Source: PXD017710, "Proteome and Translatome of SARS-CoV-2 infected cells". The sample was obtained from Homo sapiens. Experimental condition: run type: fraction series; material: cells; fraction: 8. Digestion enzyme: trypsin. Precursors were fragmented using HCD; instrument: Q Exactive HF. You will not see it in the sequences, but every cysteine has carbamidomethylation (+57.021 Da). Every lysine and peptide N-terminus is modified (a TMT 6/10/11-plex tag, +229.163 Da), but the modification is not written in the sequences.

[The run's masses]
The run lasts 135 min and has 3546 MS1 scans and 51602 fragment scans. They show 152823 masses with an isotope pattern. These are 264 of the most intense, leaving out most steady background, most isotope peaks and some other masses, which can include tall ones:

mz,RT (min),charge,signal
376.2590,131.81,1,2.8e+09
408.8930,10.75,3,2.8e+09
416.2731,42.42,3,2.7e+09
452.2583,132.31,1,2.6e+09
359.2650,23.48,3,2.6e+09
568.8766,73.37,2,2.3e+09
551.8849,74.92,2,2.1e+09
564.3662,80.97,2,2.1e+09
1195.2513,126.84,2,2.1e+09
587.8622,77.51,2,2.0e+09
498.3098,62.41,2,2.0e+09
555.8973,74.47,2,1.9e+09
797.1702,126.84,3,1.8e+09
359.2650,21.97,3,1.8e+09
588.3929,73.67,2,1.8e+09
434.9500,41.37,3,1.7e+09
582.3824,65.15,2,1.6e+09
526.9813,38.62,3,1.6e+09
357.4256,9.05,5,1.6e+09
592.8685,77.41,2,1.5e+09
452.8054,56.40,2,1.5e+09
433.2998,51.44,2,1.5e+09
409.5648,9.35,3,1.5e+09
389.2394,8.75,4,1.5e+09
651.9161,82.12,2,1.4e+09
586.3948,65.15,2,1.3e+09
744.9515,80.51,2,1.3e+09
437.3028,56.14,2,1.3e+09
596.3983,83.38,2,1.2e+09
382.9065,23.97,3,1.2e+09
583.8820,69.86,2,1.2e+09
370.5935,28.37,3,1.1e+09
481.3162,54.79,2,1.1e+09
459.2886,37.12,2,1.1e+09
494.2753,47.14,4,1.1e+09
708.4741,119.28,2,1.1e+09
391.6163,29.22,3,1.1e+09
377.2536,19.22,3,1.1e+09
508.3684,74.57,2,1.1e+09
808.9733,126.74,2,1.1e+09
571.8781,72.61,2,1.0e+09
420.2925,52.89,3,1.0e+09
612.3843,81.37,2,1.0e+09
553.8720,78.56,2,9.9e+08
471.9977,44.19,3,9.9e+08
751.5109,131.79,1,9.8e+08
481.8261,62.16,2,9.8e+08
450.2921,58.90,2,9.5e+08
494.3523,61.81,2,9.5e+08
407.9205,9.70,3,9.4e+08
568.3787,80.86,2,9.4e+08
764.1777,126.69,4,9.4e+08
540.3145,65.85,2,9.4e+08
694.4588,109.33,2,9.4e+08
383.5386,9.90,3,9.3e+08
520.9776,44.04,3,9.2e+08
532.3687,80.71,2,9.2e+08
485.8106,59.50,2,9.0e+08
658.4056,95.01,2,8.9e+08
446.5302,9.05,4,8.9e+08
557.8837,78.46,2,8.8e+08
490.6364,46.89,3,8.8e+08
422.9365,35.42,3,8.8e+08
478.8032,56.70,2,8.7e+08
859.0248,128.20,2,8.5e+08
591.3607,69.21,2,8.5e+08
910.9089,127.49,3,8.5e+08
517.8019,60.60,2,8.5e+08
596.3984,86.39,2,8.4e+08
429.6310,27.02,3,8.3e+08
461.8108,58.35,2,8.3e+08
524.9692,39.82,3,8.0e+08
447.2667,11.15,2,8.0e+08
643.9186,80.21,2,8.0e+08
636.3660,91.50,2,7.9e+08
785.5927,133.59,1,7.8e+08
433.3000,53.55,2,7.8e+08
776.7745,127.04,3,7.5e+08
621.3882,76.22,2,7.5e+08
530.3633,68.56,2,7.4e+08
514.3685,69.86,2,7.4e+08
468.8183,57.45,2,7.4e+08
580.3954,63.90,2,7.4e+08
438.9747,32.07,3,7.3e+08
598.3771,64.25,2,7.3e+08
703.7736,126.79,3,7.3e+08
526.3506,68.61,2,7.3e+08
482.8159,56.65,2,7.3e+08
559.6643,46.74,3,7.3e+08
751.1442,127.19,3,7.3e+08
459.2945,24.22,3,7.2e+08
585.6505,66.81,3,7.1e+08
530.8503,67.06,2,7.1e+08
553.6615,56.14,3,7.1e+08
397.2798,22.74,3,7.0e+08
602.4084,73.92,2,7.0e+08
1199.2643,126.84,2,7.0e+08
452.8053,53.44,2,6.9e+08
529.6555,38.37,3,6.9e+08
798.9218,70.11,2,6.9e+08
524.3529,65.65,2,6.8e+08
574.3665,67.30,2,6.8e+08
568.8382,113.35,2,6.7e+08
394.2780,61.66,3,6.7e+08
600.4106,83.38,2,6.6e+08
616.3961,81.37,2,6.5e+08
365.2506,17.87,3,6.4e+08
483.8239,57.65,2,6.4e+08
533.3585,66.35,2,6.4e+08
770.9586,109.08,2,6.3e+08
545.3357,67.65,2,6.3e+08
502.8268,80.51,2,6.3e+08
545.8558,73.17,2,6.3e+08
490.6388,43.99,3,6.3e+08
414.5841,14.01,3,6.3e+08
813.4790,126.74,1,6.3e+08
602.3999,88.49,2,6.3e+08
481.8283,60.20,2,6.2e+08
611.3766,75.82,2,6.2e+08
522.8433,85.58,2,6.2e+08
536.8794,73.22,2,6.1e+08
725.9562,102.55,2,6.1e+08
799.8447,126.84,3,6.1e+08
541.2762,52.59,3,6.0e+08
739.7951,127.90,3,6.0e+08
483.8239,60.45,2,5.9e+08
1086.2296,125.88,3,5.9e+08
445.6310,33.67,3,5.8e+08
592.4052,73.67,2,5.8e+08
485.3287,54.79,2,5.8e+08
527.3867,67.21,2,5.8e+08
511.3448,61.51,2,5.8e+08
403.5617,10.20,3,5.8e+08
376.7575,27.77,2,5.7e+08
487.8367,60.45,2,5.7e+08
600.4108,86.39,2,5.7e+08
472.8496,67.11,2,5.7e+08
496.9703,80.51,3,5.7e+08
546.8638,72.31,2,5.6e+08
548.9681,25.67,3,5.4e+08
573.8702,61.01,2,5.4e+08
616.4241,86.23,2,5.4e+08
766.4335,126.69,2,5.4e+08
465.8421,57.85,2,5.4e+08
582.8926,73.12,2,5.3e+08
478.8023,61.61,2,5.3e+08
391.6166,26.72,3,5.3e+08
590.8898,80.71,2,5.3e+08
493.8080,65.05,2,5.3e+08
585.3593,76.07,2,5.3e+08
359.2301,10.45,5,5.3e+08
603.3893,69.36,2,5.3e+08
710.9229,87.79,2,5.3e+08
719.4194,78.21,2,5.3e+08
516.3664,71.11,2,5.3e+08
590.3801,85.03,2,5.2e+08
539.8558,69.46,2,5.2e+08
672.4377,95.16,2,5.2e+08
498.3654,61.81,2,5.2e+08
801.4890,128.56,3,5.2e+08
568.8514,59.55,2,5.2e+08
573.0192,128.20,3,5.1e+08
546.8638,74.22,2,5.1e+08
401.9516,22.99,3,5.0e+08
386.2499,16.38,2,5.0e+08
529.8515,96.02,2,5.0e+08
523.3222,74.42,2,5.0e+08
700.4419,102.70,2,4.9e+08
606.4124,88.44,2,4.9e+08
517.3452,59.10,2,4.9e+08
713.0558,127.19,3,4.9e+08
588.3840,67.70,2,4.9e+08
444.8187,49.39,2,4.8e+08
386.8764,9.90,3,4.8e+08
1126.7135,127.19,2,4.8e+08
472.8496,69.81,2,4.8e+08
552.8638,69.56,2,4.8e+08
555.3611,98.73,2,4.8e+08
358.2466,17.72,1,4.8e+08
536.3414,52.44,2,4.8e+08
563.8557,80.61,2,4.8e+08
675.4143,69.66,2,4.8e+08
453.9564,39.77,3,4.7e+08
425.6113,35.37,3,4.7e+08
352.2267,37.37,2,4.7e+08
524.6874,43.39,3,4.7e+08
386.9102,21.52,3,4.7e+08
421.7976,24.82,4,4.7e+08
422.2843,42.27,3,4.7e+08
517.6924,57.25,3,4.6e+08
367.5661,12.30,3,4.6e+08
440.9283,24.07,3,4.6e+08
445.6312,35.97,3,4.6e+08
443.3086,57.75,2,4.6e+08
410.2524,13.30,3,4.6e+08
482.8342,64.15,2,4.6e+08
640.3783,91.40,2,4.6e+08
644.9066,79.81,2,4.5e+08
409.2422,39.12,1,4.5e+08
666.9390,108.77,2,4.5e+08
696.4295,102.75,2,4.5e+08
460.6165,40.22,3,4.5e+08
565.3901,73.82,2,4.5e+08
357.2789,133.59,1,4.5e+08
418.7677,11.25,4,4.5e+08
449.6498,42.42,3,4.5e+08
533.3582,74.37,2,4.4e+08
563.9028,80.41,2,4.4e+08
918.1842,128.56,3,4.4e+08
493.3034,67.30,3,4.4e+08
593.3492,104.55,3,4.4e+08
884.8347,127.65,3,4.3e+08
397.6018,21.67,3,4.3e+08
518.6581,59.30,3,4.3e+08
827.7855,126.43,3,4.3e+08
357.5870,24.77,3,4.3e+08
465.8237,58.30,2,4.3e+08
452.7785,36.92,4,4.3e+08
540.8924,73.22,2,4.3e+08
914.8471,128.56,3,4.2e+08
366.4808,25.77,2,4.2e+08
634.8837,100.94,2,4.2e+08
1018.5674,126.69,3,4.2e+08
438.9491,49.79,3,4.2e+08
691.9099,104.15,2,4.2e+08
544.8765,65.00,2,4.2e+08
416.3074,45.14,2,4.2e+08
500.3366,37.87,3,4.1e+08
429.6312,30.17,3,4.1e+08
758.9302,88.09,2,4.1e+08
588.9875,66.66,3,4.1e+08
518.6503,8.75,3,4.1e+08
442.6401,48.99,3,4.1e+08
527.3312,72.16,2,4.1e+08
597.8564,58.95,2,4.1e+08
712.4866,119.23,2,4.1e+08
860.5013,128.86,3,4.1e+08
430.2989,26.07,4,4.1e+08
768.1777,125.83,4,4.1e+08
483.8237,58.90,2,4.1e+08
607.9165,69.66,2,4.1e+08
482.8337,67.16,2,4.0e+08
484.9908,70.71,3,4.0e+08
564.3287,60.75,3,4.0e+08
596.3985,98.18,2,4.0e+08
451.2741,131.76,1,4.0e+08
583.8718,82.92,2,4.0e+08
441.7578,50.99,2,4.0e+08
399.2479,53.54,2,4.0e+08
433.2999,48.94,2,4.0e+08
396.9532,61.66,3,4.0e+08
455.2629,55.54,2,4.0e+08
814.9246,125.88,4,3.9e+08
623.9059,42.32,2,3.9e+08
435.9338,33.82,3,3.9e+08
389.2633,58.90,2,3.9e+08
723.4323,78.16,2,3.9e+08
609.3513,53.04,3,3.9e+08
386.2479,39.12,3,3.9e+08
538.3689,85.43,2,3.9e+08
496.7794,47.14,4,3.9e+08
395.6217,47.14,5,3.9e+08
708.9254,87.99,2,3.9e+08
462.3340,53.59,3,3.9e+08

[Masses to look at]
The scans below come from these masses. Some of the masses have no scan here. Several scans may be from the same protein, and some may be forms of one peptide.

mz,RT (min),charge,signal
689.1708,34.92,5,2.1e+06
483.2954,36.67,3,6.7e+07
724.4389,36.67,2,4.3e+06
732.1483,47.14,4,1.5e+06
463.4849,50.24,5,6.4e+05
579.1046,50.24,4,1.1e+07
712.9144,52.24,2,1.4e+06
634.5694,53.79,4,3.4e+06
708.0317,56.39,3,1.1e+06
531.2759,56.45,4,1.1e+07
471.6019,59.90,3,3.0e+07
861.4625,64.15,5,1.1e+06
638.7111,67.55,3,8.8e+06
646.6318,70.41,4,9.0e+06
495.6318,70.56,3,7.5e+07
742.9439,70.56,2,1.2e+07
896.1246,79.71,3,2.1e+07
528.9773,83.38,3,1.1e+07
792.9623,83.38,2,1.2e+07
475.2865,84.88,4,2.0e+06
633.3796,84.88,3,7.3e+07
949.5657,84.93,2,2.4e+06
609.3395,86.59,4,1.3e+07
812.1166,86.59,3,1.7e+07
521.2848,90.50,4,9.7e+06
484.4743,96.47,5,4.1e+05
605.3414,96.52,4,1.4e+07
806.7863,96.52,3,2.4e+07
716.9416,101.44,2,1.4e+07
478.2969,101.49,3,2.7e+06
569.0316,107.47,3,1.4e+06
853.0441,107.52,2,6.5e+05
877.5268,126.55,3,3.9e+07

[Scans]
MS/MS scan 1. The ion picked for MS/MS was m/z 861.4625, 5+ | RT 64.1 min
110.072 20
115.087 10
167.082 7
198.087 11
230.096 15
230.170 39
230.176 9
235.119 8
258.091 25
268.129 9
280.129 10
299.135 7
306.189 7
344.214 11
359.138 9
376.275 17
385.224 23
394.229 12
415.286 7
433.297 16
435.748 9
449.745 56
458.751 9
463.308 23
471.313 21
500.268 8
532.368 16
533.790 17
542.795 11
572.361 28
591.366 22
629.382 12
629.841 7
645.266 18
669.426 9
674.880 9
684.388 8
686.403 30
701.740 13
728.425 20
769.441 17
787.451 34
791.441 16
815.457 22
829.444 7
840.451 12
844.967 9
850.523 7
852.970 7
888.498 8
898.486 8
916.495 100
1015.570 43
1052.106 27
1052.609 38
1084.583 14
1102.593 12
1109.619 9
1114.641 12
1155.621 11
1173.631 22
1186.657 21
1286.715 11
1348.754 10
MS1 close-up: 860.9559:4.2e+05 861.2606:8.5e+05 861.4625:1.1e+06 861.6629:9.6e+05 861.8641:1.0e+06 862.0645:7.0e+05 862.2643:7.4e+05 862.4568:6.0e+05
Annotation:
* 376.28 = y1 +K
* 463.31 = y2 +S
* 591.37 = y3 +Q
* 728.43 = y4 +H
* 815.46 = y5 +S
* 1114.64 = y8 +VVT
* 1348.75 = y10 +PH
* 674.88 = y10²⁺
* 844.97 = y14²⁺
* 1052.11 = y16²⁺ +GK
* 701.74 = y16³⁺
* 1109.62 = y17²⁺ +N[Deamidated]
* 1186.66 = y19²⁺ +PG
* 791.44 = y19³⁺
* 471.31 = b3 +GAL
* 572.36 = b4 +T
* 629.38 = b5 +G
* 686.40 = b6 +G
* 787.45 = b7 +T
* 916.50 = b8 +E
* 1015.57 = b9 +V
* 1102.59 = b10 +S
* 1173.63 = b11 +A
* 1286.72 = b12 +L
* 769.44 = b7-H2O
* 898.49 = b8-H2O
* 1084.58 = b10-H2O
* 1155.62 = b11-H2O
* 888.50 = a8
* 230.10 = int(PC-CO)
* 235.12 = int(PH)
* 258.09 = int(PC)
* 359.14 = int(PCT)
* 415.29 = int(GK)
* 645.27 = int(PCTTNA)
* 684.39 = int(PGN[Deamidated]GK)
* 110.07 = Imm-H
* 230.17 = tag ion
* 1052.61 = y16²⁺ iso1
Call: GALTGGTEVSALPCTTNAPGN[Deamidated]GKPVGSPHVVTSHQSK picked at isotope +1 (confidence 0.90)
Source protein: Ensconsin (MAP7, Q14244)

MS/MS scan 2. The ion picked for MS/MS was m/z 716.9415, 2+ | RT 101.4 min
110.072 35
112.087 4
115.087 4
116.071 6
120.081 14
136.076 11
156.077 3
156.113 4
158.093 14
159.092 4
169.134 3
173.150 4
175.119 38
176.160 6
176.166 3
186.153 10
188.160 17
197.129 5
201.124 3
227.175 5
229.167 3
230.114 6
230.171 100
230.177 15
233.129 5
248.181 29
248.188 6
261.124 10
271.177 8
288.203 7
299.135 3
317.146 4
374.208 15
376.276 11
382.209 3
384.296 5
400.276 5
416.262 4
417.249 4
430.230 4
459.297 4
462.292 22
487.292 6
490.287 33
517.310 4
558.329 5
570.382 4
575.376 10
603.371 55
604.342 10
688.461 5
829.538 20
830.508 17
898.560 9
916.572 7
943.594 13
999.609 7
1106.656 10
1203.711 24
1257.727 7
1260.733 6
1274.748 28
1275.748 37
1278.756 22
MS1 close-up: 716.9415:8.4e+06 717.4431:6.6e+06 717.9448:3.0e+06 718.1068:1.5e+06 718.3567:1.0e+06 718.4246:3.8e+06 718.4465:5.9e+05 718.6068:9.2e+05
Annotation:
* 175.12 = y1 +R
* 288.20 = y2 +I
* 416.26 = y3 +Q
* 517.31 = y4 +T
* 604.34 = y5 +S
* 830.51 = y7 +LI
* 943.59 = y8 +L
* 1106.66 = y9 +Y
* 490.29 = b2 +PY
* 603.37 = b3 +L
* 829.54 = b5 +LI
* 916.57 = b6 +S
* 158.09 = y1-NH3
* 271.18 = y2-NH3
* 898.56 = b6-H2O
* 999.61 = b7-H2O
* 462.29 = a2
* 575.38 = a3
* 299.14 = int(STQ-H2O)
* 317.15 = int(STQ)
* 430.23 = int(ISTQ)
* 112.09 = Imm-R-NH3
* 136.08 = Imm-Y
* 230.17 = tag ion
Call: PYLLISTQIR (confidence 0.99)
Source protein: GTP cyclohydrolase 1 feedback regulatory protein (GCHFR, P30047)

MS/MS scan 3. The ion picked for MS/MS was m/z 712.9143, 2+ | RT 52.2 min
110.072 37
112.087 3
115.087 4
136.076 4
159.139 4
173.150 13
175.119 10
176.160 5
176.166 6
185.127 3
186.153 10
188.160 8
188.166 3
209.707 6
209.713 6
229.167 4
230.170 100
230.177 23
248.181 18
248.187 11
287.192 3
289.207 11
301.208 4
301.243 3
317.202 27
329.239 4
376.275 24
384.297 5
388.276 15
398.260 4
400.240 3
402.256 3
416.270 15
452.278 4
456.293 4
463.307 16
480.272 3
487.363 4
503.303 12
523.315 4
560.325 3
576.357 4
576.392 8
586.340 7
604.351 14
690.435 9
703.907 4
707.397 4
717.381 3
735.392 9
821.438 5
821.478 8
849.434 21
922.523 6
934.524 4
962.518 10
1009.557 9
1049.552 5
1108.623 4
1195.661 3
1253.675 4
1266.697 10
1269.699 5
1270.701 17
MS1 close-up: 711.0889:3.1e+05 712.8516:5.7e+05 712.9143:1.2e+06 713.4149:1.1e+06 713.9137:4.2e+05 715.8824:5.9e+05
Annotation:
* 376.28 = y1 +K
* 463.31 = y2 +S
* 576.39 = y3 +L
* 690.44 = y4 +N
* 821.48 = y5 +M
* 922.52 = y6 +T
* 1009.56 = y7 +S
* 1108.62 = y8 +V
* 317.20 = b1 +S
* 416.27 = b2 +V
* 503.30 = b3 +S
* 604.35 = b4 +T
* 735.39 = b5 +M
* 849.43 = b6 +N
* 962.52 = b7 +L
* 1049.55 = b8 +S
* 398.26 = b2-H2O
* 586.34 = b4-H2O
* 717.38 = b5-H2O
* 289.21 = a1
* 388.28 = a2
* 576.36 = a4
* 707.40 = a5
* 821.44 = a6
* 934.52 = a7
* 703.91 = prec-H2O²⁺
* 230.17 = tag ion
Call: SVSTMNLSK (confidence 0.99)
Source protein: Ensconsin (MAP7, Q14244)

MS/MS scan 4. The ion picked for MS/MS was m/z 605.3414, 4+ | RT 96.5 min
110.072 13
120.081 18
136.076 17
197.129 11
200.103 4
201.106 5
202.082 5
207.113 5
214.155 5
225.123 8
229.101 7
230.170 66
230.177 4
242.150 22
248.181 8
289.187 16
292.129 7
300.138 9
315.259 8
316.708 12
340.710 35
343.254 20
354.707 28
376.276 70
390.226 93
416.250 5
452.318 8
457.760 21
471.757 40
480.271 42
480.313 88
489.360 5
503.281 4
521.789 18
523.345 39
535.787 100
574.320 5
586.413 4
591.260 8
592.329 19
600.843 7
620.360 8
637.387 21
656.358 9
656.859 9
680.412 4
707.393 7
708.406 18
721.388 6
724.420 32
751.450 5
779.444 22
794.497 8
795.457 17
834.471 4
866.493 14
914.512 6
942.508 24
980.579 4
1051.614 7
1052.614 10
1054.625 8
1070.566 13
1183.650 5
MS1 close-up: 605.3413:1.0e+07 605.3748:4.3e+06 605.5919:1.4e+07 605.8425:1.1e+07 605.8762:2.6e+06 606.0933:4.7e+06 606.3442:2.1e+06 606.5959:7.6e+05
Annotation:
* 376.28 = y1 +K
* 523.35 = y2 +F
* 637.39 = y3 +N
* 724.42 = y4 +S
* 795.46 = y5 +A
* 866.49 = y6 +A
* 343.25 = b1 +I
* 480.31 = b2 +H
* 289.19 = b3²⁺ +P
* 708.41 = b4 +M
* 354.71 = b4²⁺
* 779.44 = b5 +A
* 390.23 = b5²⁺
* 942.51 = b6 +Y
* 471.76 = b6²⁺
* 1070.57 = b7 +Q
* 535.79 = b7²⁺
* 1183.65 = b8 +L
* 592.33 = b8²⁺
* 656.36 = b9²⁺ +Q
* 620.36 = y3-NH3
* 707.39 = y4-NH3
* 315.26 = a1
* 452.32 = a2
* 680.41 = a4
* 751.45 = a5
* 914.51 = a6
* 600.84 = prec-H2O⁴⁺
* 200.10 = int(QA)
* 201.11 = int(PM-CO)
* 202.08 = int(SN)
* 214.16 = int(QL-CO)
* 229.10 = int(PM)
* 242.15 = int(QL)
* 292.13 = int(YQ)
* 300.14 = int(PMA)
* 591.26 = int(PMAYQ)
* 110.07 = Imm-H
* 120.08 = Imm-F
* 136.08 = Imm-Y
* 230.17 = tag ion
* 656.86 = b9²⁺ iso1
Call: IHPMAYQLQLQAASNFK (confidence 0.99)
Source protein: Casein kinase II subunit beta (CSNK2B, P67870)

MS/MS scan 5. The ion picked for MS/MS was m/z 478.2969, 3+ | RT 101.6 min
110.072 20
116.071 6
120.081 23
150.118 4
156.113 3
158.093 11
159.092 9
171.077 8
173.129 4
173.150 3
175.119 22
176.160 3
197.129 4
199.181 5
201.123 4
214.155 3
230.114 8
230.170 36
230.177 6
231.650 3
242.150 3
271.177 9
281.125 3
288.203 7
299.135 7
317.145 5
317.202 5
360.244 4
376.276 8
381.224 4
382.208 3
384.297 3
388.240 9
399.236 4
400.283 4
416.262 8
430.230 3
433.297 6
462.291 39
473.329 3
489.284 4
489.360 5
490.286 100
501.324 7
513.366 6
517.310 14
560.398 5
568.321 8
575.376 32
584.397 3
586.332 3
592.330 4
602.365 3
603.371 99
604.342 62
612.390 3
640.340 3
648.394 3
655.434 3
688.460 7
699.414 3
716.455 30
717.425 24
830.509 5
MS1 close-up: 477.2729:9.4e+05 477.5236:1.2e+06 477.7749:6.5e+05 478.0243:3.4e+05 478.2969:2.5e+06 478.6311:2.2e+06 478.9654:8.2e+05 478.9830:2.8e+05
Same neutral mass as scan 2, at another charge and at about the same time. Recurring here: scan 2's b2, b3, y1, y2, y3, y4, y5 and y7.
Annotation:
* 175.12 = y1 +R
* 288.20 = y2 +I
* 416.26 = y3 +Q
* 517.31 = y4 +T
* 604.34 = y5 +S
* 717.43 = y6 +I
* 830.51 = y7 +L
* 490.29 = b2 +PY
* 603.37 = b3 +L
* 716.46 = b4 +L
* 158.09 = y1-NH3
* 271.18 = y2-NH3
* 399.24 = y3-NH3
* 586.33 = y5-H2O
* 699.41 = y6-H2O
* 462.29 = a2
* 575.38 = a3
* 688.46 = a4
* 173.13 = int(IS-CO)
* 201.12 = int(IS)
* 214.16 = int(QI-CO)
* 230.11 = int(TQ)
* 242.15 = int(QI)
* 299.14 = int(STQ-H2O)
* 317.15 = int(STQ)
* 430.23 = int(ISTQ)
* 230.17 = tag ion
Call: PYLLISTQIR (confidence 0.99)
Source protein: GTP cyclohydrolase 1 feedback regulatory protein (GCHFR, P30047)

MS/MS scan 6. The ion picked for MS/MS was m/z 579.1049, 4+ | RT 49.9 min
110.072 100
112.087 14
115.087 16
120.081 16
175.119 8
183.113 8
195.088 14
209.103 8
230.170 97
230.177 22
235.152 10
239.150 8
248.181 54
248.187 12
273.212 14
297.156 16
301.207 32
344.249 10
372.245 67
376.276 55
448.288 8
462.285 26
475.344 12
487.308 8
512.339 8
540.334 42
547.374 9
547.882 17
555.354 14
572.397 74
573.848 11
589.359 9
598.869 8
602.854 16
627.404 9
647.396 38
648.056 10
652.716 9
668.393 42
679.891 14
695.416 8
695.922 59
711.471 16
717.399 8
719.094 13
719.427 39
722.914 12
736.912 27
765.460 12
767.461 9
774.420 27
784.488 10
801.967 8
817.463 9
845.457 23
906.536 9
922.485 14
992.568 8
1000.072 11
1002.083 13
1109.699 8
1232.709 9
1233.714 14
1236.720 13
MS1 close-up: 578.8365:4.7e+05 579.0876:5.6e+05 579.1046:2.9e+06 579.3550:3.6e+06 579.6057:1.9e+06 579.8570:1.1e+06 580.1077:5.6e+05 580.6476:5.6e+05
Annotation:
* 376.28 = y1 +K
* 475.34 = y2 +V
* 572.40 = y3 +P
* 1109.70 = y8
* 555.35 = y8²⁺
* 598.87 = y9²⁺ +S
* 647.40 = y10²⁺ +P
* 695.92 = y11²⁺ +P
* 648.06 = y16³⁺
* 301.21 = b1 +A
* 372.25 = b2 +A
* 540.33 = b4 +PA
* 668.39 = b5 +Q
* 767.46 = b6 +V
* 462.29 = b7²⁺ +R
* 602.85 = b10²⁺ +PPS
* 679.89 = b12²⁺ +PG
* 736.91 = b13²⁺ +N
* 711.47 = y4-NH3
* 765.46 = y12-NH3²⁺
* 906.54 = b7-NH3
* 273.21 = a1
* 344.25 = a2
* 512.34 = a4
* 297.16 = int(PAQ)
* 112.09 = Imm-R-NH3
* 230.17 = tag ion
Call: AAPAQVRPPSPGNIRPVK (confidence 0.99)
Source protein: Ensconsin (MAP7, Q14244)

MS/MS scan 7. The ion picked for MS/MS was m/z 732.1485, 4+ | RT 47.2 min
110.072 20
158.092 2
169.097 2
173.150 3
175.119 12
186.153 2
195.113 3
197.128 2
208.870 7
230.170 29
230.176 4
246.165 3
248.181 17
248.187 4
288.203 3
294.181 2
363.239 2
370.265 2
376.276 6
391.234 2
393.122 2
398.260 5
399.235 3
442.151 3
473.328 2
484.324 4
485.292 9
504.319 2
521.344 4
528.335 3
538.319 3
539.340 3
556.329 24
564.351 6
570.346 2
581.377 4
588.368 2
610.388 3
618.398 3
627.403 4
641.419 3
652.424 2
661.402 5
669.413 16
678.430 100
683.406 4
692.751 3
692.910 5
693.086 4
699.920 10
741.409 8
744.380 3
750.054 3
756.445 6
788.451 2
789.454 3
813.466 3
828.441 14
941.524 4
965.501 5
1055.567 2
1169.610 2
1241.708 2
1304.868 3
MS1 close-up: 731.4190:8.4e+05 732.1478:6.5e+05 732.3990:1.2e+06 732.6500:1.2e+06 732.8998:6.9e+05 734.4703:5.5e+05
Annotation:
* 175.12 = y1 +R
* 288.20 = y2 +L
* 484.32 = y4 +PV
* 581.38 = y5 +P
* 678.43 = y6 +P
* 398.26 = b2 +PA
* 485.29 = b3 +S
* 556.33 = b4 +A
* 669.41 = b5 +I
* 756.45 = b6 +S
* 813.47 = b7 +G
* 941.52 = b8 +Q
* 1055.57 = b9 +N
* 1169.61 = b10 +N
* 750.05 = b18³⁺
* 158.09 = y1-NH3
* 564.35 = y5-NH3
* 661.40 = y6-NH3
* 538.32 = b4-H2O
* 370.27 = a2
* 528.34 = a4
* 641.42 = a5
* 195.11 = int(PP)
* 197.13 = int(PV)
* 294.18 = int(PPV)
* 391.23 = int(PPPV)
* 504.32 = int(PPPVL)
* 570.35 = int(KPD)
* 110.07 = Imm-H
* 230.17 = tag ion
Call: PASAISGQNNNHSGNKPDPPPVLR (confidence 0.99)
Source protein: Ensconsin (MAP7, Q14244)

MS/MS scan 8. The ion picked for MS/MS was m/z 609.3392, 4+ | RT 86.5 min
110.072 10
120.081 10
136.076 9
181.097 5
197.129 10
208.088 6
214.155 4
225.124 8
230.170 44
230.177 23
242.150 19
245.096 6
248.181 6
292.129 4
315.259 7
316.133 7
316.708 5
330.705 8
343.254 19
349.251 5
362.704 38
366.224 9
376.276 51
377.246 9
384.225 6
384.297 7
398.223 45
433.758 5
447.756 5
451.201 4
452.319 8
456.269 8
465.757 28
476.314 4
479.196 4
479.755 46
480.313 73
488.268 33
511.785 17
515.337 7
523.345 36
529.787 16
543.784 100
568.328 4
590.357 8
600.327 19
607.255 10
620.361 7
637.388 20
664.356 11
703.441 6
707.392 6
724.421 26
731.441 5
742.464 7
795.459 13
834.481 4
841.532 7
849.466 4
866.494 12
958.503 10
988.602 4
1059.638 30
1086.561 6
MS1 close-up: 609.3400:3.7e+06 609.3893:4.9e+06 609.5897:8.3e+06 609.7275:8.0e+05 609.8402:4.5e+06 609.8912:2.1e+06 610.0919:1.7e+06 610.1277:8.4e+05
Relative to scan 4, the neutral mass is about 15.99 Da heavier. The peaks in common include that scan's b1, b2, y1, y2, y3, y4, y5 and y6. Shifted by that mass, divided by the ion's charge: that scan's b4²⁺ to 362.70, b5²⁺ to 398.22, b6 to 958.50, b6²⁺ to 479.76, b7 to 1086.56.
Annotation:
* 376.28 = y1 +K
* 523.35 = y2 +F
* 637.39 = y3 +N
* 724.42 = y4 +S
* 795.46 = y5 +A
* 866.49 = y6 +A
* 343.25 = b1 +I
* 480.31 = b2 +H
* 362.70 = b4²⁺ +PM[Oxidation]
* 398.22 = b5²⁺ +A
* 958.50 = b6 +Y
* 479.76 = b6²⁺
* 1086.56 = b7 +Q
* 543.78 = b7²⁺
* 600.33 = b8²⁺ +L
* 664.36 = b9²⁺ +Q
* 620.36 = y3-NH3
* 707.39 = y4-NH3
* 849.47 = y6-NH3
* 731.44 = b5-CH4SO
* 315.26 = a1
* 452.32 = a2
* 214.16 = int(QL-CO)
* 242.15 = int(QL)
* 245.10 = int(PM[Oxidation])
* 292.13 = int(YQ)
* 316.13 = int(PM[Oxidation]A)
* 384.23 = int(LQAA)
* 479.20 = int(PM[Oxidation]AY)
* 607.26 = int(PM[Oxidation]AYQ)
* 110.07 = Imm-H
* 120.08 = Imm-F
* 136.08 = Imm-Y
* 230.17 = tag ion
Call: IHPM[Oxidation]AYQLQLQAASNFK (confidence 0.99)
Source protein: Casein kinase II subunit beta (CSNK2B, P67870)

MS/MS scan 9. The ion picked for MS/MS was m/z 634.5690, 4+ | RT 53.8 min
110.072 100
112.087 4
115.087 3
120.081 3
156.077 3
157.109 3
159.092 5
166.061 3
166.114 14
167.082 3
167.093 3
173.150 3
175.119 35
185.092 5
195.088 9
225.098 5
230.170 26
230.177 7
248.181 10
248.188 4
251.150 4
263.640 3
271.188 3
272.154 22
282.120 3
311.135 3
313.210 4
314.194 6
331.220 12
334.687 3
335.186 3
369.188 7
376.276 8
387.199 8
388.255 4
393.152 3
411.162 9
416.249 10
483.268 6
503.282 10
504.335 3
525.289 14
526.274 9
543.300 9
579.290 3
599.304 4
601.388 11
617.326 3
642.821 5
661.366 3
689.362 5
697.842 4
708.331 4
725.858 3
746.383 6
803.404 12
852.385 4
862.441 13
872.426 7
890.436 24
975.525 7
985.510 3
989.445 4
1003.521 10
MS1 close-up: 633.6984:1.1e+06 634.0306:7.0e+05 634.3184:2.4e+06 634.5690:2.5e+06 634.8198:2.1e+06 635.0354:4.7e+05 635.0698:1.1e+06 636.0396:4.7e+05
Annotation:
* 175.12 = y1 +R
* 331.22 = y2 +R
* 166.11 = y2²⁺
* 543.30 = y4 +PD
* 272.15 = y4²⁺
* 697.84 = y13²⁺
* 416.25 = b1 +W
* 503.28 = b2 +S
* 689.36 = b3 +W
* 746.38 = b4 +G
* 803.40 = b5 +G
* 890.44 = b6 +S
* 1003.52 = b7 +L
* 599.30 = b9²⁺ +HG
* 642.82 = b10²⁺ +S
* 157.11 = y1-H2O
* 313.21 = y2-H2O
* 314.19 = y2-NH3
* 525.29 = y4-H2O
* 526.27 = y4-NH3
* 263.64 = y4-NH3²⁺
* 872.43 = b6-H2O
* 985.51 = b7-H2O
* 725.86 = b12-H2O²⁺
* 388.26 = a1
* 661.37 = a3
* 862.44 = a6
* 975.53 = a7
* 167.08 = int(SP-H2O)
* 167.09 = int(HG-CO)
* 185.09 = int(SP)
* 195.09 = int(HG)
* 225.10 = int(HS)
* 251.15 = int(LH)
* 282.12 = int(HGS)
* 369.19 = int(PDR)
* 411.16 = int(HSAD)
* 110.07 = Imm-H
* 112.09 = Imm-R-NH3
* 159.09 = Imm-W
* 230.17 = tag ion
Call: WSWGGSLHGSPSIHSADPDRR picked at isotope +1 (confidence 0.99)
Source protein: Ensconsin (MAP7, Q14244)

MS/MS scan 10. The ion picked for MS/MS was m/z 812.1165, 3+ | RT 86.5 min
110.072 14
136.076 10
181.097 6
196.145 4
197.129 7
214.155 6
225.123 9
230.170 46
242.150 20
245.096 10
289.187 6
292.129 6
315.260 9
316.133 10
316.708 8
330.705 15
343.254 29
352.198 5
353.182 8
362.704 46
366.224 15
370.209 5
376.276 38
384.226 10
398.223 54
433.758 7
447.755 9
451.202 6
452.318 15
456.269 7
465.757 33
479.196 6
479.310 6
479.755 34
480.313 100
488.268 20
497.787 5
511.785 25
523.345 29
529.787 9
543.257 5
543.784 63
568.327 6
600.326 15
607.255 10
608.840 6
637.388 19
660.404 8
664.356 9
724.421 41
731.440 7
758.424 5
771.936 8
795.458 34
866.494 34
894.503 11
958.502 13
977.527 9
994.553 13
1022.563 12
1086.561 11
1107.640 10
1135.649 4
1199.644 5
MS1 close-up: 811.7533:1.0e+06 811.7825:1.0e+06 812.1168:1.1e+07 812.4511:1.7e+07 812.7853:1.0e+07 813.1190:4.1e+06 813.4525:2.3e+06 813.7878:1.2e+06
Same neutral mass as scan 8, at another charge and at about the same time. The peaks in common include scan 8's b8²⁺, b9²⁺, y1, y2, y3, y4, y5 and y6.
Annotation:
* 376.28 = y1 +K
* 523.35 = y2 +F
* 637.39 = y3 +N
* 724.42 = y4 +S
* 795.46 = y5 +A
* 866.49 = y6 +A
* 994.55 = y7 +Q
* 1107.64 = y8 +L
* 343.25 = b1 +I
* 480.31 = b2 +H
* 289.19 = b3²⁺ +P
* 362.70 = b4²⁺ +M[Oxidation]
* 398.22 = b5²⁺ +A
* 958.50 = b6 +Y
* 479.76 = b6²⁺
* 1086.56 = b7 +Q
* 543.78 = b7²⁺
* 1199.64 = b8 +L
* 600.33 = b8²⁺
* 664.36 = b9²⁺ +Q
* 977.53 = y7-NH3
* 660.40 = b4-CH4SO
* 731.44 = b5-CH4SO
* 894.50 = b6-CH4SO
* 1022.56 = b7-CH4SO
* 1135.65 = b8-CH4SO
* 315.26 = a1
* 452.32 = a2
* 214.16 = int(QL-CO)
* 242.15 = int(QL)
* 245.10 = int(PM[Oxidation])
* 292.13 = int(YQ)
* 316.13 = int(PM[Oxidation]A)
* 370.21 = int(QLQ)
* 384.23 = int(LQAA)
* 479.20 = int(PM[Oxidation]AY)
* 607.26 = int(PM[Oxidation]AYQ)
* 110.07 = Imm-H
* 136.08 = Imm-Y
* 230.17 = tag ion
Call: IHPM[Oxidation]AYQLQLQAASNFK (confidence 0.99)
Source protein: Casein kinase II subunit beta (CSNK2B, P67870)

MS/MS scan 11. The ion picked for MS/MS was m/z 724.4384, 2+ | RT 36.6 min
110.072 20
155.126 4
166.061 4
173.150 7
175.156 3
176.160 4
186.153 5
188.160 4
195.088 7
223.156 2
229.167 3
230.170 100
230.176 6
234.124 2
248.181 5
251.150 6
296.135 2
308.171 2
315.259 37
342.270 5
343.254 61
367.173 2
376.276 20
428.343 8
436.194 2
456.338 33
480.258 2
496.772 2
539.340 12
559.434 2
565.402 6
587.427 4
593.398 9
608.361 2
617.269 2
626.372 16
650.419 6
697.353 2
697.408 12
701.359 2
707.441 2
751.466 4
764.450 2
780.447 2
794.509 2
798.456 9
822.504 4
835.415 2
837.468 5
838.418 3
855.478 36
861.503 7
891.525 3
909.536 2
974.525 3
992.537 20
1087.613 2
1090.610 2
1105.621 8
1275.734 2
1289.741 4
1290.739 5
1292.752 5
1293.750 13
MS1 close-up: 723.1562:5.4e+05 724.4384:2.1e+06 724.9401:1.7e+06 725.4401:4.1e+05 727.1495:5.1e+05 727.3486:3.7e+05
Annotation:
* 376.28 = y1 +K
* 539.34 = y2 +Y
* 626.37 = y3 +S
* 697.41 = y4 +A
* 798.46 = y5 +T
* 855.48 = y6 +G
* 992.54 = y7 +H
* 496.77 = y7²⁺
* 1105.62 = y8 +I
* 343.25 = b1 +I
* 456.34 = b2 +I
* 593.40 = b3 +H
* 650.42 = b4 +G
* 751.47 = b5 +T
* 822.50 = b6 +A
* 909.54 = b7 +S
* 608.36 = y3-H2O
* 780.45 = y5-H2O
* 837.47 = y6-H2O
* 974.53 = y7-H2O
* 1087.61 = y8-H2O
* 891.53 = b7-H2O
* 315.26 = a1
* 428.34 = a2
* 565.40 = a3
* 794.51 = a6
* 195.09 = int(HG)
* 223.16 = int(IH-CO)
* 251.15 = int(IH)
* 296.14 = int(HGT)
* 308.17 = int(IHG)
* 367.17 = int(HGTA)
* 110.07 = Imm-H
* 230.17 = tag ion
Call: IIHGTASYK (confidence 0.99)
Source protein: Ensconsin (MAP7, Q14244)

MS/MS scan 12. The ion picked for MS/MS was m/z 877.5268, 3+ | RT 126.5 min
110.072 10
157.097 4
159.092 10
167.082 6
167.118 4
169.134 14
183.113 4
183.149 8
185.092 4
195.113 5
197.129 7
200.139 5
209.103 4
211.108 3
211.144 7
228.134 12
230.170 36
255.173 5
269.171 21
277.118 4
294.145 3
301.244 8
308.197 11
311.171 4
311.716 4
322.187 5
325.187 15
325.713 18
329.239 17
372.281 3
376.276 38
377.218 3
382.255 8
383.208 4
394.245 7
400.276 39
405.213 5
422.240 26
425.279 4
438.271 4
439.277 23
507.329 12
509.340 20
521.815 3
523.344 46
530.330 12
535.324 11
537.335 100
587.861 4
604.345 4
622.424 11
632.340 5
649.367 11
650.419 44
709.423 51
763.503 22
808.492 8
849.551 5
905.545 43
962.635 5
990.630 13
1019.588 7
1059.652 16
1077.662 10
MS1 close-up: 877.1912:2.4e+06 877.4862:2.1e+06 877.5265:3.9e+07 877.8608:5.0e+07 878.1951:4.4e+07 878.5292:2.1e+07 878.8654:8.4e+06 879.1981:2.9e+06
Annotation:
* 376.28 = y1 +K
* 523.34 = y2 +F
* 709.42 = y3 +W
* 808.49 = y4 +V
* 905.55 = y5 +P
* 1019.59 = y6 +N
* 329.24 = b1 +V
* 400.28 = b2 +A
* 537.34 = b3 +H
* 269.17 = b3²⁺
* 650.42 = b4 +I
* 325.71 = b4²⁺
* 763.50 = b5 +L
* 382.26 = b5²⁺
* 439.28 = b6²⁺ +N
* 990.63 = b7 +I
* 1077.66 = b8 +S
* 587.86 = b9²⁺ +P
* 1059.65 = b8-H2O
* 530.33 = b8-H2O²⁺
* 301.24 = a1
* 372.28 = a2
* 509.34 = a3
* 622.42 = a4
* 962.64 = a7
* 157.10 = int(SP-CO)
* 167.08 = int(SP-H2O)
* 167.12 = int(PP-CO)
* 169.13 = int(PV-CO)
* 183.15 = int(PL-CO)
* 185.09 = int(SP)
* 195.11 = int(PP)
* 197.13 = int(PV)
* 200.14 = int(LN-CO)
* 209.10 = int(AH)
* 211.14 = int(PL)
* 228.13 = int(LN)
* 308.20 = int(PPL)
* 311.17 = int(NPV)
* 322.19 = int(AHI)
* 325.19 = int(PLN)
* 383.21 = int(PVW)
* 422.24 = int(PPLN)
* 438.27 = int(PLNL)
* 535.32 = int(PPLNL)
* 649.37 = int(PPLNLN)
* 110.07 = Imm-H
* 159.09 = Imm-W
* 230.17 = tag ion
Call: VAHILNISPPLNLNPVWFK (confidence 0.99)
Source protein: Hydroxysteroid dehydrogenase-like protein 2 (HSDL2, Q6YN16)

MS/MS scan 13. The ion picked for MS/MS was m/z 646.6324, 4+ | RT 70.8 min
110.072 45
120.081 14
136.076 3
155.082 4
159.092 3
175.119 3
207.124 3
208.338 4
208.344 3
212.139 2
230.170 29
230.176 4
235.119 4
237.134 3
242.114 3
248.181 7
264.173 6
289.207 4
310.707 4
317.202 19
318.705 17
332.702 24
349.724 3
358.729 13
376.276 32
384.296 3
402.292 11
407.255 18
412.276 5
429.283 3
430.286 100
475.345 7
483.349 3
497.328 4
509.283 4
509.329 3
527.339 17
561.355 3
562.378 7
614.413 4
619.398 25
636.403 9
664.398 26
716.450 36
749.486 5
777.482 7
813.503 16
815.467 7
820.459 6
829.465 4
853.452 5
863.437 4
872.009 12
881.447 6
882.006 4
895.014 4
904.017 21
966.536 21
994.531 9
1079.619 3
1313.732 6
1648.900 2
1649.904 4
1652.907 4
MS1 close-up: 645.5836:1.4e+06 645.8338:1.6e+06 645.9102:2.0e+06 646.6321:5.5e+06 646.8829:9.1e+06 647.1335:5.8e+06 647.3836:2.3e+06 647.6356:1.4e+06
Annotation:
* 376.28 = y1 +K
* 475.35 = y2 +V
* 562.38 = y3 +S
* 619.40 = y4 +G
* 716.45 = y5 +P
* 358.73 = y5²⁺
* 813.50 = y6 +P
* 407.26 = y6²⁺
* 904.02 = y16²⁺
* 317.20 = b1 +S
* 430.29 = b2 +L
* 527.34 = b3 +P
* 664.40 = b4 +H
* 332.70 = b4²⁺
* 777.48 = b5 +L
* 829.47 = b14²⁺
* 349.72 = y5-H2O²⁺
* 895.01 = y16-H2O²⁺
* 412.28 = b2-H2O
* 509.33 = b3-H2O
* 820.46 = b14-H2O²⁺
* 289.21 = a1
* 402.29 = a2
* 636.40 = a4
* 749.49 = a5
* 155.08 = int(PG)
* 207.12 = int(PH-CO)
* 235.12 = int(PH)
* 242.11 = int(PGS)
* 509.28 = int(PGTPR)
* 110.07 = Imm-H
* 230.17 = tag ion
Call: SLPHLPGTPRPTSSLPPGSVK (confidence 0.99)
Source protein: Ensconsin (MAP7, Q14244)

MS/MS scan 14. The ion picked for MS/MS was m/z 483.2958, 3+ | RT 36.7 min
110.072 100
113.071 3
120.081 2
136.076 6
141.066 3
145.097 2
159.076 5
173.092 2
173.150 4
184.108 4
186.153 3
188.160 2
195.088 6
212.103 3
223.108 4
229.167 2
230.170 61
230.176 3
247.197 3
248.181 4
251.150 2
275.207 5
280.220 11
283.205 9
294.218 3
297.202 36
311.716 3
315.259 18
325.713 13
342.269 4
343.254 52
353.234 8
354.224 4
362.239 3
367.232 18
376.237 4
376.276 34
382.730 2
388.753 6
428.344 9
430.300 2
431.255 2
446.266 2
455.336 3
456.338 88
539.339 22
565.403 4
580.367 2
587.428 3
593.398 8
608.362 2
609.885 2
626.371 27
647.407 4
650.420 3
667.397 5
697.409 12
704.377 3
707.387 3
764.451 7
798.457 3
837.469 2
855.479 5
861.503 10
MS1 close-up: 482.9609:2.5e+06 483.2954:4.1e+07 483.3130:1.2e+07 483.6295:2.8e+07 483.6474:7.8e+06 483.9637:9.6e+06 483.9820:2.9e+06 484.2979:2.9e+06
The same neutral mass as scan 11, at another charge and at about the same time. Recurring here: that scan's b3, b4, y1, y2, y3, y4, y5 and y6.
Annotation:
* 376.28 = y1 +K
* 539.34 = y2 +Y
* 626.37 = y3 +S
* 697.41 = y4 +A
* 798.46 = y5 +T
* 855.48 = y6 +G
* 343.25 = b1 +I
* 456.34 = b2 +I
* 593.40 = b3 +H
* 297.20 = b3²⁺
* 650.42 = b4 +G
* 325.71 = b4²⁺
* 376.24 = b5²⁺ +T
* 608.36 = y3-H2O
* 837.47 = y6-H2O
* 367.23 = b5-H2O²⁺
* 446.27 = b7-H2O²⁺
* 315.26 = a1
* 428.34 = a2
* 565.40 = a3
* 141.07 = int(GT-H2O)
* 145.10 = int(TA-CO)
* 159.08 = int(GT)
* 173.09 = int(TA)
* 195.09 = int(HG)
* 251.15 = int(IH)
* 110.07 = Imm-H
* 136.08 = Imm-Y
* 230.17 = tag ion
Call: IIHGTASYK (confidence 0.99)
Source protein: Ensconsin (MAP7, Q14244)

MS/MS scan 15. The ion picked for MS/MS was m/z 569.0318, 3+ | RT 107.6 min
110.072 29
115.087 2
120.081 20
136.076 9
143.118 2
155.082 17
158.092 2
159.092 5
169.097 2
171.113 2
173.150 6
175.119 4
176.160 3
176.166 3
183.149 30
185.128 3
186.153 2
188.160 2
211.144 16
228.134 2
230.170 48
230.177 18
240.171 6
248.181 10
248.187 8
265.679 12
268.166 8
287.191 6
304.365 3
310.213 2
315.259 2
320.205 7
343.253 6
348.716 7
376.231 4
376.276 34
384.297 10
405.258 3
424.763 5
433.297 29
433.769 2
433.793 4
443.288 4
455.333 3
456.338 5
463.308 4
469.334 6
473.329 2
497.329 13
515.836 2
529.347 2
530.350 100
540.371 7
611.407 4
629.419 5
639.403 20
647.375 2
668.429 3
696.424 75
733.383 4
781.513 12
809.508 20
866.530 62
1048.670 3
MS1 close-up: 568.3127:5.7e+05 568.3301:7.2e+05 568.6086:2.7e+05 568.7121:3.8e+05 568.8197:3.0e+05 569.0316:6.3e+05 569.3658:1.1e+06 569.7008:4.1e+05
Annotation:
* 376.28 = y1 +K
* 433.30 = y2 +G
* 530.35 = y3 +P
* 265.68 = y3²⁺
* 629.42 = y4 +V
* 287.19 = b1 +G
* 497.33 = b3 +PL
* 639.40 = b5 +AA
* 696.42 = b6 +G
* 809.51 = b7 +L
* 866.53 = b8 +G
* 611.41 = y4-H2O
* 469.33 = a3
* 668.43 = a6
* 781.51 = a7
* 143.12 = int(GL-CO)
* 155.08 = int(GP)
* 171.11 = int(GL)
* 183.15 = int(PL-CO)
* 185.13 = int(LA)
* 211.14 = int(PL)
* 228.13 = int(GLG)
* 268.17 = int(LGP)
* 310.21 = int(PLV)
* 230.17 = tag ion
Call: GPLAAGLGPLVPGK (confidence 0.99)
Source protein: Transcription factor MafG (MAFG, O15525)

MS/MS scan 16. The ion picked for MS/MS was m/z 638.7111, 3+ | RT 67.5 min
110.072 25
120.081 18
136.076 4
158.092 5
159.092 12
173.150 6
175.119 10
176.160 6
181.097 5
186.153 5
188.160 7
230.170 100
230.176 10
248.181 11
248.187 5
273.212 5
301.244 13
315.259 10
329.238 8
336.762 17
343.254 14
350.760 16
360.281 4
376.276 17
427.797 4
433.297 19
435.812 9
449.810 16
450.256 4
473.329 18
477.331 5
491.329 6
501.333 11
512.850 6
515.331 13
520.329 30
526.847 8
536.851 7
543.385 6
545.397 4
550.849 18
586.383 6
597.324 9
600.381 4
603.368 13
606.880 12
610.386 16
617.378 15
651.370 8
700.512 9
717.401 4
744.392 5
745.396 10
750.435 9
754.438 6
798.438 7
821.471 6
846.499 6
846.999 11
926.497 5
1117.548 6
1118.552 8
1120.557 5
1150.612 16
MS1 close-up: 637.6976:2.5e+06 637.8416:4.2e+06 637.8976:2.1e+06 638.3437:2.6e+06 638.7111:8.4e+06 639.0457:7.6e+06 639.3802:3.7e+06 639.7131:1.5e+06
Annotation:
* 376.28 = y1 +K
* 433.30 = y2 +G
* 520.33 = y3 +S
* 651.37 = y4 +M
* 798.44 = y5 +F
* 1117.55 = y8 +TM[Oxidation]A
* 343.25 = b1 +L
* 700.51 = b2 +K
* 350.76 = b2²⁺
* 449.81 = b4²⁺ +PT
* 1150.61 = y9-CH4SO
* 315.26 = a1
* 617.38 = prec-CH4SO³⁺
* 120.08 = Imm-F
* 230.17 = tag ion
* 1118.55 = y8 iso1
Call: LKPTM[Oxidation]AFMSGK (confidence 0.85); else LKPTMAFM[Oxidation]SGK (confidence 0.10)
Positional isomers that this scan does not fully resolve.
Source protein: Hydroxysteroid dehydrogenase-like protein 2 (HSDL2, Q6YN16)

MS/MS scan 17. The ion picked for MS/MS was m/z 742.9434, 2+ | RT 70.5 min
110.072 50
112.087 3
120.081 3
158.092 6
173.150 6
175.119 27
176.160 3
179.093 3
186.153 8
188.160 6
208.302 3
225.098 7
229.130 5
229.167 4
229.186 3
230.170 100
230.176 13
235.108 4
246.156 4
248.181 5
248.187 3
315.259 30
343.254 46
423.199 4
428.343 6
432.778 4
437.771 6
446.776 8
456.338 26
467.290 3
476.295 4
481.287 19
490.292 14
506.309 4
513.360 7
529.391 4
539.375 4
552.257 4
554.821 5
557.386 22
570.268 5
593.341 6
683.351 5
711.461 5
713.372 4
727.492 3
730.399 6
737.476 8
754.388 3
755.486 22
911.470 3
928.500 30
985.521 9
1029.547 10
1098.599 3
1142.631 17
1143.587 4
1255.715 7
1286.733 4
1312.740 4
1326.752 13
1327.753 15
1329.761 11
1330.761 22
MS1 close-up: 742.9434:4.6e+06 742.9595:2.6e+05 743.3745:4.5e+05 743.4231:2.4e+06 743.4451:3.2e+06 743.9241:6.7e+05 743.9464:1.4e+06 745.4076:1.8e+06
Annotation:
* 175.12 = y1 +R
* 246.16 = y2 +A
* 506.31 = y4 +FL
* 593.34 = y5 +S
* 730.40 = y6 +H
* 928.50 = y8 +PT
* 1029.55 = y9 +T
* 1142.63 = y10 +L
* 343.25 = b1 +L
* 456.34 = b2 +L
* 557.39 = b3 +T
* 755.49 = b5 +PT
* 446.78 = b6²⁺ +H
* 490.29 = b7²⁺ +S
* 158.09 = y1-NH3
* 229.13 = y2-NH3
* 713.37 = y6-NH3
* 911.47 = y8-NH3
* 539.38 = b3-H2O
* 737.48 = b5-H2O
* 437.77 = b6-H2O²⁺
* 481.29 = b7-H2O²⁺
* 554.82 = b8-H2O²⁺
* 315.26 = a1
* 428.34 = a2
* 529.39 = a3
* 727.49 = a5
* 225.10 = int(HS)
* 235.11 = int(SF)
* 423.20 = int(PTHS)
* 570.27 = int(PTHSF)
* 683.35 = int(PTHSFL)
* 110.07 = Imm-H
* 112.09 = Imm-R-NH3
* 120.08 = Imm-F
* 230.17 = tag ion
Call: LLTPTHSFLAR (confidence 0.99)
Source protein: Ensconsin (MAP7, Q14244)

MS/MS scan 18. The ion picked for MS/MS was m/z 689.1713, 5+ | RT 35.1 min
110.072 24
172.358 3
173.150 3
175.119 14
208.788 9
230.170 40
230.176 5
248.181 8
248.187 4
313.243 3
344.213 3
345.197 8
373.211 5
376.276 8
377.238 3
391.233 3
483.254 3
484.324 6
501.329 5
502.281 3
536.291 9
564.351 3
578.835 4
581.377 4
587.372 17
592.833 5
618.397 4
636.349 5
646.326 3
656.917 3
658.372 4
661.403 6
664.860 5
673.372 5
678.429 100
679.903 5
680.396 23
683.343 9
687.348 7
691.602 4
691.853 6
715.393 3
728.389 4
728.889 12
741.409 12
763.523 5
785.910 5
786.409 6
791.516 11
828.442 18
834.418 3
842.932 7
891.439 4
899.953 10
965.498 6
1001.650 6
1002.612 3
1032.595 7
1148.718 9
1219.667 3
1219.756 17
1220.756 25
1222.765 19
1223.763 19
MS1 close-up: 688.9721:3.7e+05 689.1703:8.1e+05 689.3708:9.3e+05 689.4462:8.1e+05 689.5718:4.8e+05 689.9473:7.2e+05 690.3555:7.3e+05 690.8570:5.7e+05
Annotation:
* 175.12 = y1 +R
* 484.32 = y4 +PVL
* 581.38 = y5 +P
* 678.43 = y6 +P
* 344.21 = b1 +N
* 502.28 = b3 +AS
* 373.21 = b5²⁺ +SR
* 536.29 = b9²⁺
* 592.83 = b10²⁺ +I
* 636.35 = b11²⁺ +S
* 664.86 = b12²⁺ +G
* 728.89 = b13²⁺ +Q
* 785.91 = b14²⁺ +N
* 842.93 = b15²⁺ +N
* 899.95 = b16²⁺ +N
* 564.35 = y5-NH3
* 661.40 = y6-NH3
* 728.39 = b5-NH3
* 834.42 = b15-NH3²⁺
* 891.44 = b16-NH3²⁺
* 391.23 = int(PPPV)
* 110.07 = Imm-H
* 230.17 = tag ion
* 786.41 = b14²⁺ iso1
Call: NASSRPASAISGQNNNHSGNKPDPPPVLR picked at isotope +1 (confidence 0.99)
Source protein: Ensconsin (MAP7, Q14244)

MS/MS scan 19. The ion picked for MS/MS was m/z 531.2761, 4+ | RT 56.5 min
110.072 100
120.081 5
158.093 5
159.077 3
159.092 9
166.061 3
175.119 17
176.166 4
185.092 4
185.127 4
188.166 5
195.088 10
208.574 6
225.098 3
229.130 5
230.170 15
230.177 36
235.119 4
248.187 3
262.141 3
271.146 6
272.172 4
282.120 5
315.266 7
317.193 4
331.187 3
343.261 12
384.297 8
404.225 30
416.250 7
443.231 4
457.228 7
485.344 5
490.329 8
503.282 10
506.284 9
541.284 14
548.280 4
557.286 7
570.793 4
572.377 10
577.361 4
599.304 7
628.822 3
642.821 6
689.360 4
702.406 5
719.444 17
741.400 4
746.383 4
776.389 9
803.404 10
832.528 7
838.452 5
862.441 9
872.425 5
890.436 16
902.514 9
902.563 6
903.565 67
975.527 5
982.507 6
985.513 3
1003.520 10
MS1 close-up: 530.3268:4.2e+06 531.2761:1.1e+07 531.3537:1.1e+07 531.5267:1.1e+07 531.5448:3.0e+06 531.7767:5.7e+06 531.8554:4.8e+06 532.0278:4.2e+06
Annotation:
* 175.12 = y1 +R
* 317.19 = y3 +AA
* 404.23 = y4 +S
* 541.28 = y5 +H
* 271.15 = y5²⁺
* 741.40 = y7 +SI
* 838.45 = y8 +P
* 982.51 = y10 +GS
* 416.25 = b1 +W
* 503.28 = b2 +S
* 689.36 = b3 +W
* 746.38 = b4 +G
* 803.40 = b5 +G
* 890.44 = b6 +S
* 1003.52 = b7 +L
* 570.79 = b8²⁺ +H
* 599.30 = b9²⁺ +G
* 642.82 = b10²⁺ +S
* 158.09 = y1-NH3
* 229.13 = y2-NH3
* 262.14 = y5-H2O²⁺
* 872.43 = b6-H2O
* 985.51 = b7-H2O
* 862.44 = a6
* 975.53 = a7
* 159.08 = int(SA)
* 185.09 = int(SP)
* 195.09 = int(HG)
* 225.10 = int(HS)
* 282.12 = int(HGS)
* 110.07 = Imm-H
* 159.09 = Imm-W
* 230.17 = tag ion
Call: WSWGGSLHGSPSIHSAAR (confidence 0.99)
Source protein: a variant or close relative of Ensconsin (MAP7, Q14244)

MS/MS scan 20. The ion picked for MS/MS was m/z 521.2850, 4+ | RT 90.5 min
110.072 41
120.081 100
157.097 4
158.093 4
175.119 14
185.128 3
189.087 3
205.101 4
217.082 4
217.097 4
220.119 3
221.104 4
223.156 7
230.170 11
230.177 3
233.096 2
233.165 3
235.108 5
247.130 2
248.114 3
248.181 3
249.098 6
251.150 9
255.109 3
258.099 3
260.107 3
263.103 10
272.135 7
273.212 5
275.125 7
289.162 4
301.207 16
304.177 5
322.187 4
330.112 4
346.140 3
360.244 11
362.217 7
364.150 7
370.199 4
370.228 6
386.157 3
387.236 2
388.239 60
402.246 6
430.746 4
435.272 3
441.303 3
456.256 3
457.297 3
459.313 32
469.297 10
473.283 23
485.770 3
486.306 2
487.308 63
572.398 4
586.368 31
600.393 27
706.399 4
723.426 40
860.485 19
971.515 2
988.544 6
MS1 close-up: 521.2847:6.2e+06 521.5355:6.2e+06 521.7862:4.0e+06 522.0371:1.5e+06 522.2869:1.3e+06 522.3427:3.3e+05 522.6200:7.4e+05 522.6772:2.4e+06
Annotation:
* 175.12 = y1 +R
* 289.16 = y2 +N
* 402.25 = y3 +L
* 473.28 = y4 +A
* 586.37 = y5 +L
* 723.43 = y6 +H
* 362.22 = y6²⁺
* 860.49 = y7 +H
* 430.75 = y7²⁺
* 988.54 = y8 +Q
* 301.21 = b1 +A
* 388.24 = b2 +S
* 487.31 = b3 +V
* 600.39 = b4 +L
* 158.09 = y1-NH3
* 272.14 = y2-NH3
* 456.26 = y4-NH3
* 706.40 = y6-NH3
* 971.52 = y8-NH3
* 370.23 = b2-H2O
* 469.30 = b3-H2O
* 273.21 = a1
* 360.24 = a2
* 459.31 = a3
* 572.40 = a4
* 185.13 = int(LA)
* 189.09 = int(DT-CO)
* 205.10 = int(TM-CO)
* 217.08 = int(DT)
* 223.16 = int(HL-CO)
* 233.10 = int(TM)
* 235.11 = int(FD-CO)
* 247.13 = int(HH-CO)
* 251.15 = int(HL)
* 260.11 = int(MQ)
* 263.10 = int(FD)
* 275.13 = int(HH)
* 322.19 = int(HLA)
* 346.14 = int(FDT-H2O)
* 364.15 = int(FDT)
* 435.27 = int(HLAL)
* 110.07 = Imm-H
* 120.08 = Imm-F
* 230.17 = tag ion
Call: ASVLFDTMQHHLALNR (confidence 0.99)
Source protein: Microtubule-associated protein 1B (MAP1B, P46821)

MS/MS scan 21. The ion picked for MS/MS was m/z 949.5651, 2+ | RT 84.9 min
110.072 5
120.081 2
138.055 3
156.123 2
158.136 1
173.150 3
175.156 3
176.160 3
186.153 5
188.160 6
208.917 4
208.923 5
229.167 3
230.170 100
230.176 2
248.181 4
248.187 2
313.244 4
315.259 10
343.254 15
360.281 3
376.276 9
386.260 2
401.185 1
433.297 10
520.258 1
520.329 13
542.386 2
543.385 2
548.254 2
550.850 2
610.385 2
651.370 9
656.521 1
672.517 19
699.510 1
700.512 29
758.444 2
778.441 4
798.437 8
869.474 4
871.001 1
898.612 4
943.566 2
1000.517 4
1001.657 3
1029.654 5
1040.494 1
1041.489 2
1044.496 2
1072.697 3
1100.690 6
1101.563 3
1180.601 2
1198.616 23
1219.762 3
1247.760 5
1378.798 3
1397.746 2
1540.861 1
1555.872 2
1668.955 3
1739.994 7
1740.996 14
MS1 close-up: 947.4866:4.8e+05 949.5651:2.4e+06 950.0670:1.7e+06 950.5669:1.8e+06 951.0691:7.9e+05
Against scan 16, the neutral mass is about 16.00 Da lighter. Shared peaks include that scan's b1, b2, y1, y2, y3, y4 and y5. Moved by the same mass: scan 16's y8 to 1101.56.
Annotation:
* 376.28 = y1 +K
* 433.30 = y2 +G
* 520.33 = y3 +S
* 651.37 = y4 +M
* 798.44 = y5 +F
* 869.47 = y6 +A
* 1000.52 = y7 +M
* 1101.56 = y8 +T
* 1198.62 = y9 +P
* 1555.87 = y10 +K
* 778.44 = y10²⁺
* 343.25 = b1 +L
* 700.51 = b2 +K
* 898.61 = b4 +PT
* 1029.65 = b5 +M
* 1100.69 = b6 +A
* 550.85 = b6²⁺
* 1247.76 = b7 +F
* 1378.80 = b8 +M
* 1180.60 = y9-H2O
* 315.26 = a1
* 672.52 = a2
* 1001.66 = a5
* 1072.70 = a6
* 1219.76 = a7
* 401.19 = int(PTMA)
* 548.25 = int(PTMAF)
* 120.08 = Imm-F
* 230.17 = tag ion
Call: LKPTMAFMSGK (confidence 0.99)
Source protein: Hydroxysteroid dehydrogenase-like protein 2 (HSDL2, Q6YN16)

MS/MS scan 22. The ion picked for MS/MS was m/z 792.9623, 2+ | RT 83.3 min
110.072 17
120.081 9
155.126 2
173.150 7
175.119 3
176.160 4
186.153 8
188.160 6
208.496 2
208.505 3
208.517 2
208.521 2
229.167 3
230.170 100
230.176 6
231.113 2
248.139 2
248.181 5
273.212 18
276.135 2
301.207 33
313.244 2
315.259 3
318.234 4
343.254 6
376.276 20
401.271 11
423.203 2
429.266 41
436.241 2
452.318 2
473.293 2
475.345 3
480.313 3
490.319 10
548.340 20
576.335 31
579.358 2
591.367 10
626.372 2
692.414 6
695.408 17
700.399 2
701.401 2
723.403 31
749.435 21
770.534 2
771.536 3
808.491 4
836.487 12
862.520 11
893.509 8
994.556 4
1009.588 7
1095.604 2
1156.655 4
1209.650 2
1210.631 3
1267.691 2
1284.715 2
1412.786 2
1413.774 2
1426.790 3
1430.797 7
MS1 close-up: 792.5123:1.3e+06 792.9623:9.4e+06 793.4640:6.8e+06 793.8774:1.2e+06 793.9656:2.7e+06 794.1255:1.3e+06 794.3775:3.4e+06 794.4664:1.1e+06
Annotation:
* 376.28 = y1 +K
* 490.32 = y2 +N
* 591.37 = y3 +T
* 692.41 = y4 +T
* 749.44 = y5 +G
* 862.52 = y6 +L
* 1009.59 = y7 +F
* 1156.66 = y8 +F
* 1284.72 = y9 +Q
* 301.21 = b1 +A
* 429.27 = b2 +Q
* 576.34 = b3 +F
* 723.40 = b4 +F
* 836.49 = b5 +L
* 893.51 = b6 +G
* 994.56 = b7 +T
* 1095.60 = b8 +T
* 1209.65 = b9 +N
* 473.29 = y2-NH3
* 1267.69 = y9-NH3
* 273.21 = a1
* 401.27 = a2
* 548.34 = a3
* 695.41 = a4
* 808.49 = a5
* 248.14 = int(QF-CO)
* 276.14 = int(QF)
* 423.20 = int(QFF)
* 120.08 = Imm-F
* 230.17 = tag ion
Call: AQFFLGTTNK (confidence 0.99)
Source protein: Armadillo repeat-containing protein 1 (ARMC1, Q9NVT9)

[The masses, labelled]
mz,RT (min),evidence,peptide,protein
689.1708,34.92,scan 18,NASSRPASAISGQNNNHSGNKPDPPPVLR picked at isotope +1,MAP7
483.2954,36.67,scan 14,IIHGTASYK,MAP7
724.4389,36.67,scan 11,IIHGTASYK,MAP7
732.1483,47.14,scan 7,PASAISGQNNNHSGNKPDPPPVLR,MAP7
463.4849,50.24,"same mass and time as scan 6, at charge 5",AAPAQVRPPSPGNIRPVK,MAP7
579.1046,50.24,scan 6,AAPAQVRPPSPGNIRPVK,MAP7
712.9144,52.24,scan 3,SVSTMNLSK,MAP7
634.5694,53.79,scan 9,WSWGGSLHGSPSIHSADPDRR picked at isotope +1,MAP7
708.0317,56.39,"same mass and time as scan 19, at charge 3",WSWGGSLHGSPSIHSAAR,a variant or close relative of MAP7
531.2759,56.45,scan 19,WSWGGSLHGSPSIHSAAR,a variant or close relative of MAP7
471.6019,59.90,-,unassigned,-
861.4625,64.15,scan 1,GALTGGTEVSALPCTTNAPGN[Deamidated]GKPVGSPHVVTSHQSK picked at isotope +1,MAP7
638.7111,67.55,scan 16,LKPTM[Oxidation]AFMSGK (site uncertain),HSDL2
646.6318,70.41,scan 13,SLPHLPGTPRPTSSLPPGSVK,MAP7
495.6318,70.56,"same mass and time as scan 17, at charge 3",LLTPTHSFLAR,MAP7
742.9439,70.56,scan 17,LLTPTHSFLAR,MAP7
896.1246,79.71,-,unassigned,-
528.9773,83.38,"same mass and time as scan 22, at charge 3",AQFFLGTTNK,ARMC1
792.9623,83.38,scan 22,AQFFLGTTNK,ARMC1
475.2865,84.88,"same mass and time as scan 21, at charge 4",LKPTMAFMSGK,HSDL2
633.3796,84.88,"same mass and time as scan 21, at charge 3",LKPTMAFMSGK,HSDL2
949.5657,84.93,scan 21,LKPTMAFMSGK,HSDL2
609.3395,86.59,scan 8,IHPM[Oxidation]AYQLQLQAASNFK,CSNK2B
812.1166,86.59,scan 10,IHPM[Oxidation]AYQLQLQAASNFK,CSNK2B
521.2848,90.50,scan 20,ASVLFDTMQHHLALNR,MAP1B
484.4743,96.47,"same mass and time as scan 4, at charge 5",IHPMAYQLQLQAASNFK,CSNK2B
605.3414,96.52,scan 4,IHPMAYQLQLQAASNFK,CSNK2B
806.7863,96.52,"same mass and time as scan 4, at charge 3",IHPMAYQLQLQAASNFK,CSNK2B
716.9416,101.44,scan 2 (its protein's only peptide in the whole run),PYLLISTQIR,GCHFR (rests on one peptide)
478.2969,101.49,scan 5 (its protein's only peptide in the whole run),PYLLISTQIR,GCHFR (rests on one peptide)
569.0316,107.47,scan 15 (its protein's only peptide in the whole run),GPLAAGLGPLVPGK,MAFG (rests on one peptide)
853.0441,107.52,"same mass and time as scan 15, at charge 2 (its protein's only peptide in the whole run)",GPLAAGLGPLVPGK,MAFG (rests on one peptide)
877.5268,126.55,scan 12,VAHILNISPPLNLNPVWFK,HSDL2

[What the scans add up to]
- Scans 1, 3, 6, 7, 9, 11, 13, 14, 17, 18 and 19: 10 peptides of Ensconsin (MAP7, Q14244) or of its close relatives.
- Scans 12, 16 and 21: 2 peptides of Hydroxysteroid dehydrogenase-like protein 2 (HSDL2, Q6YN16). These scans cover residues 145-163 and 384-394 of its 418 residues.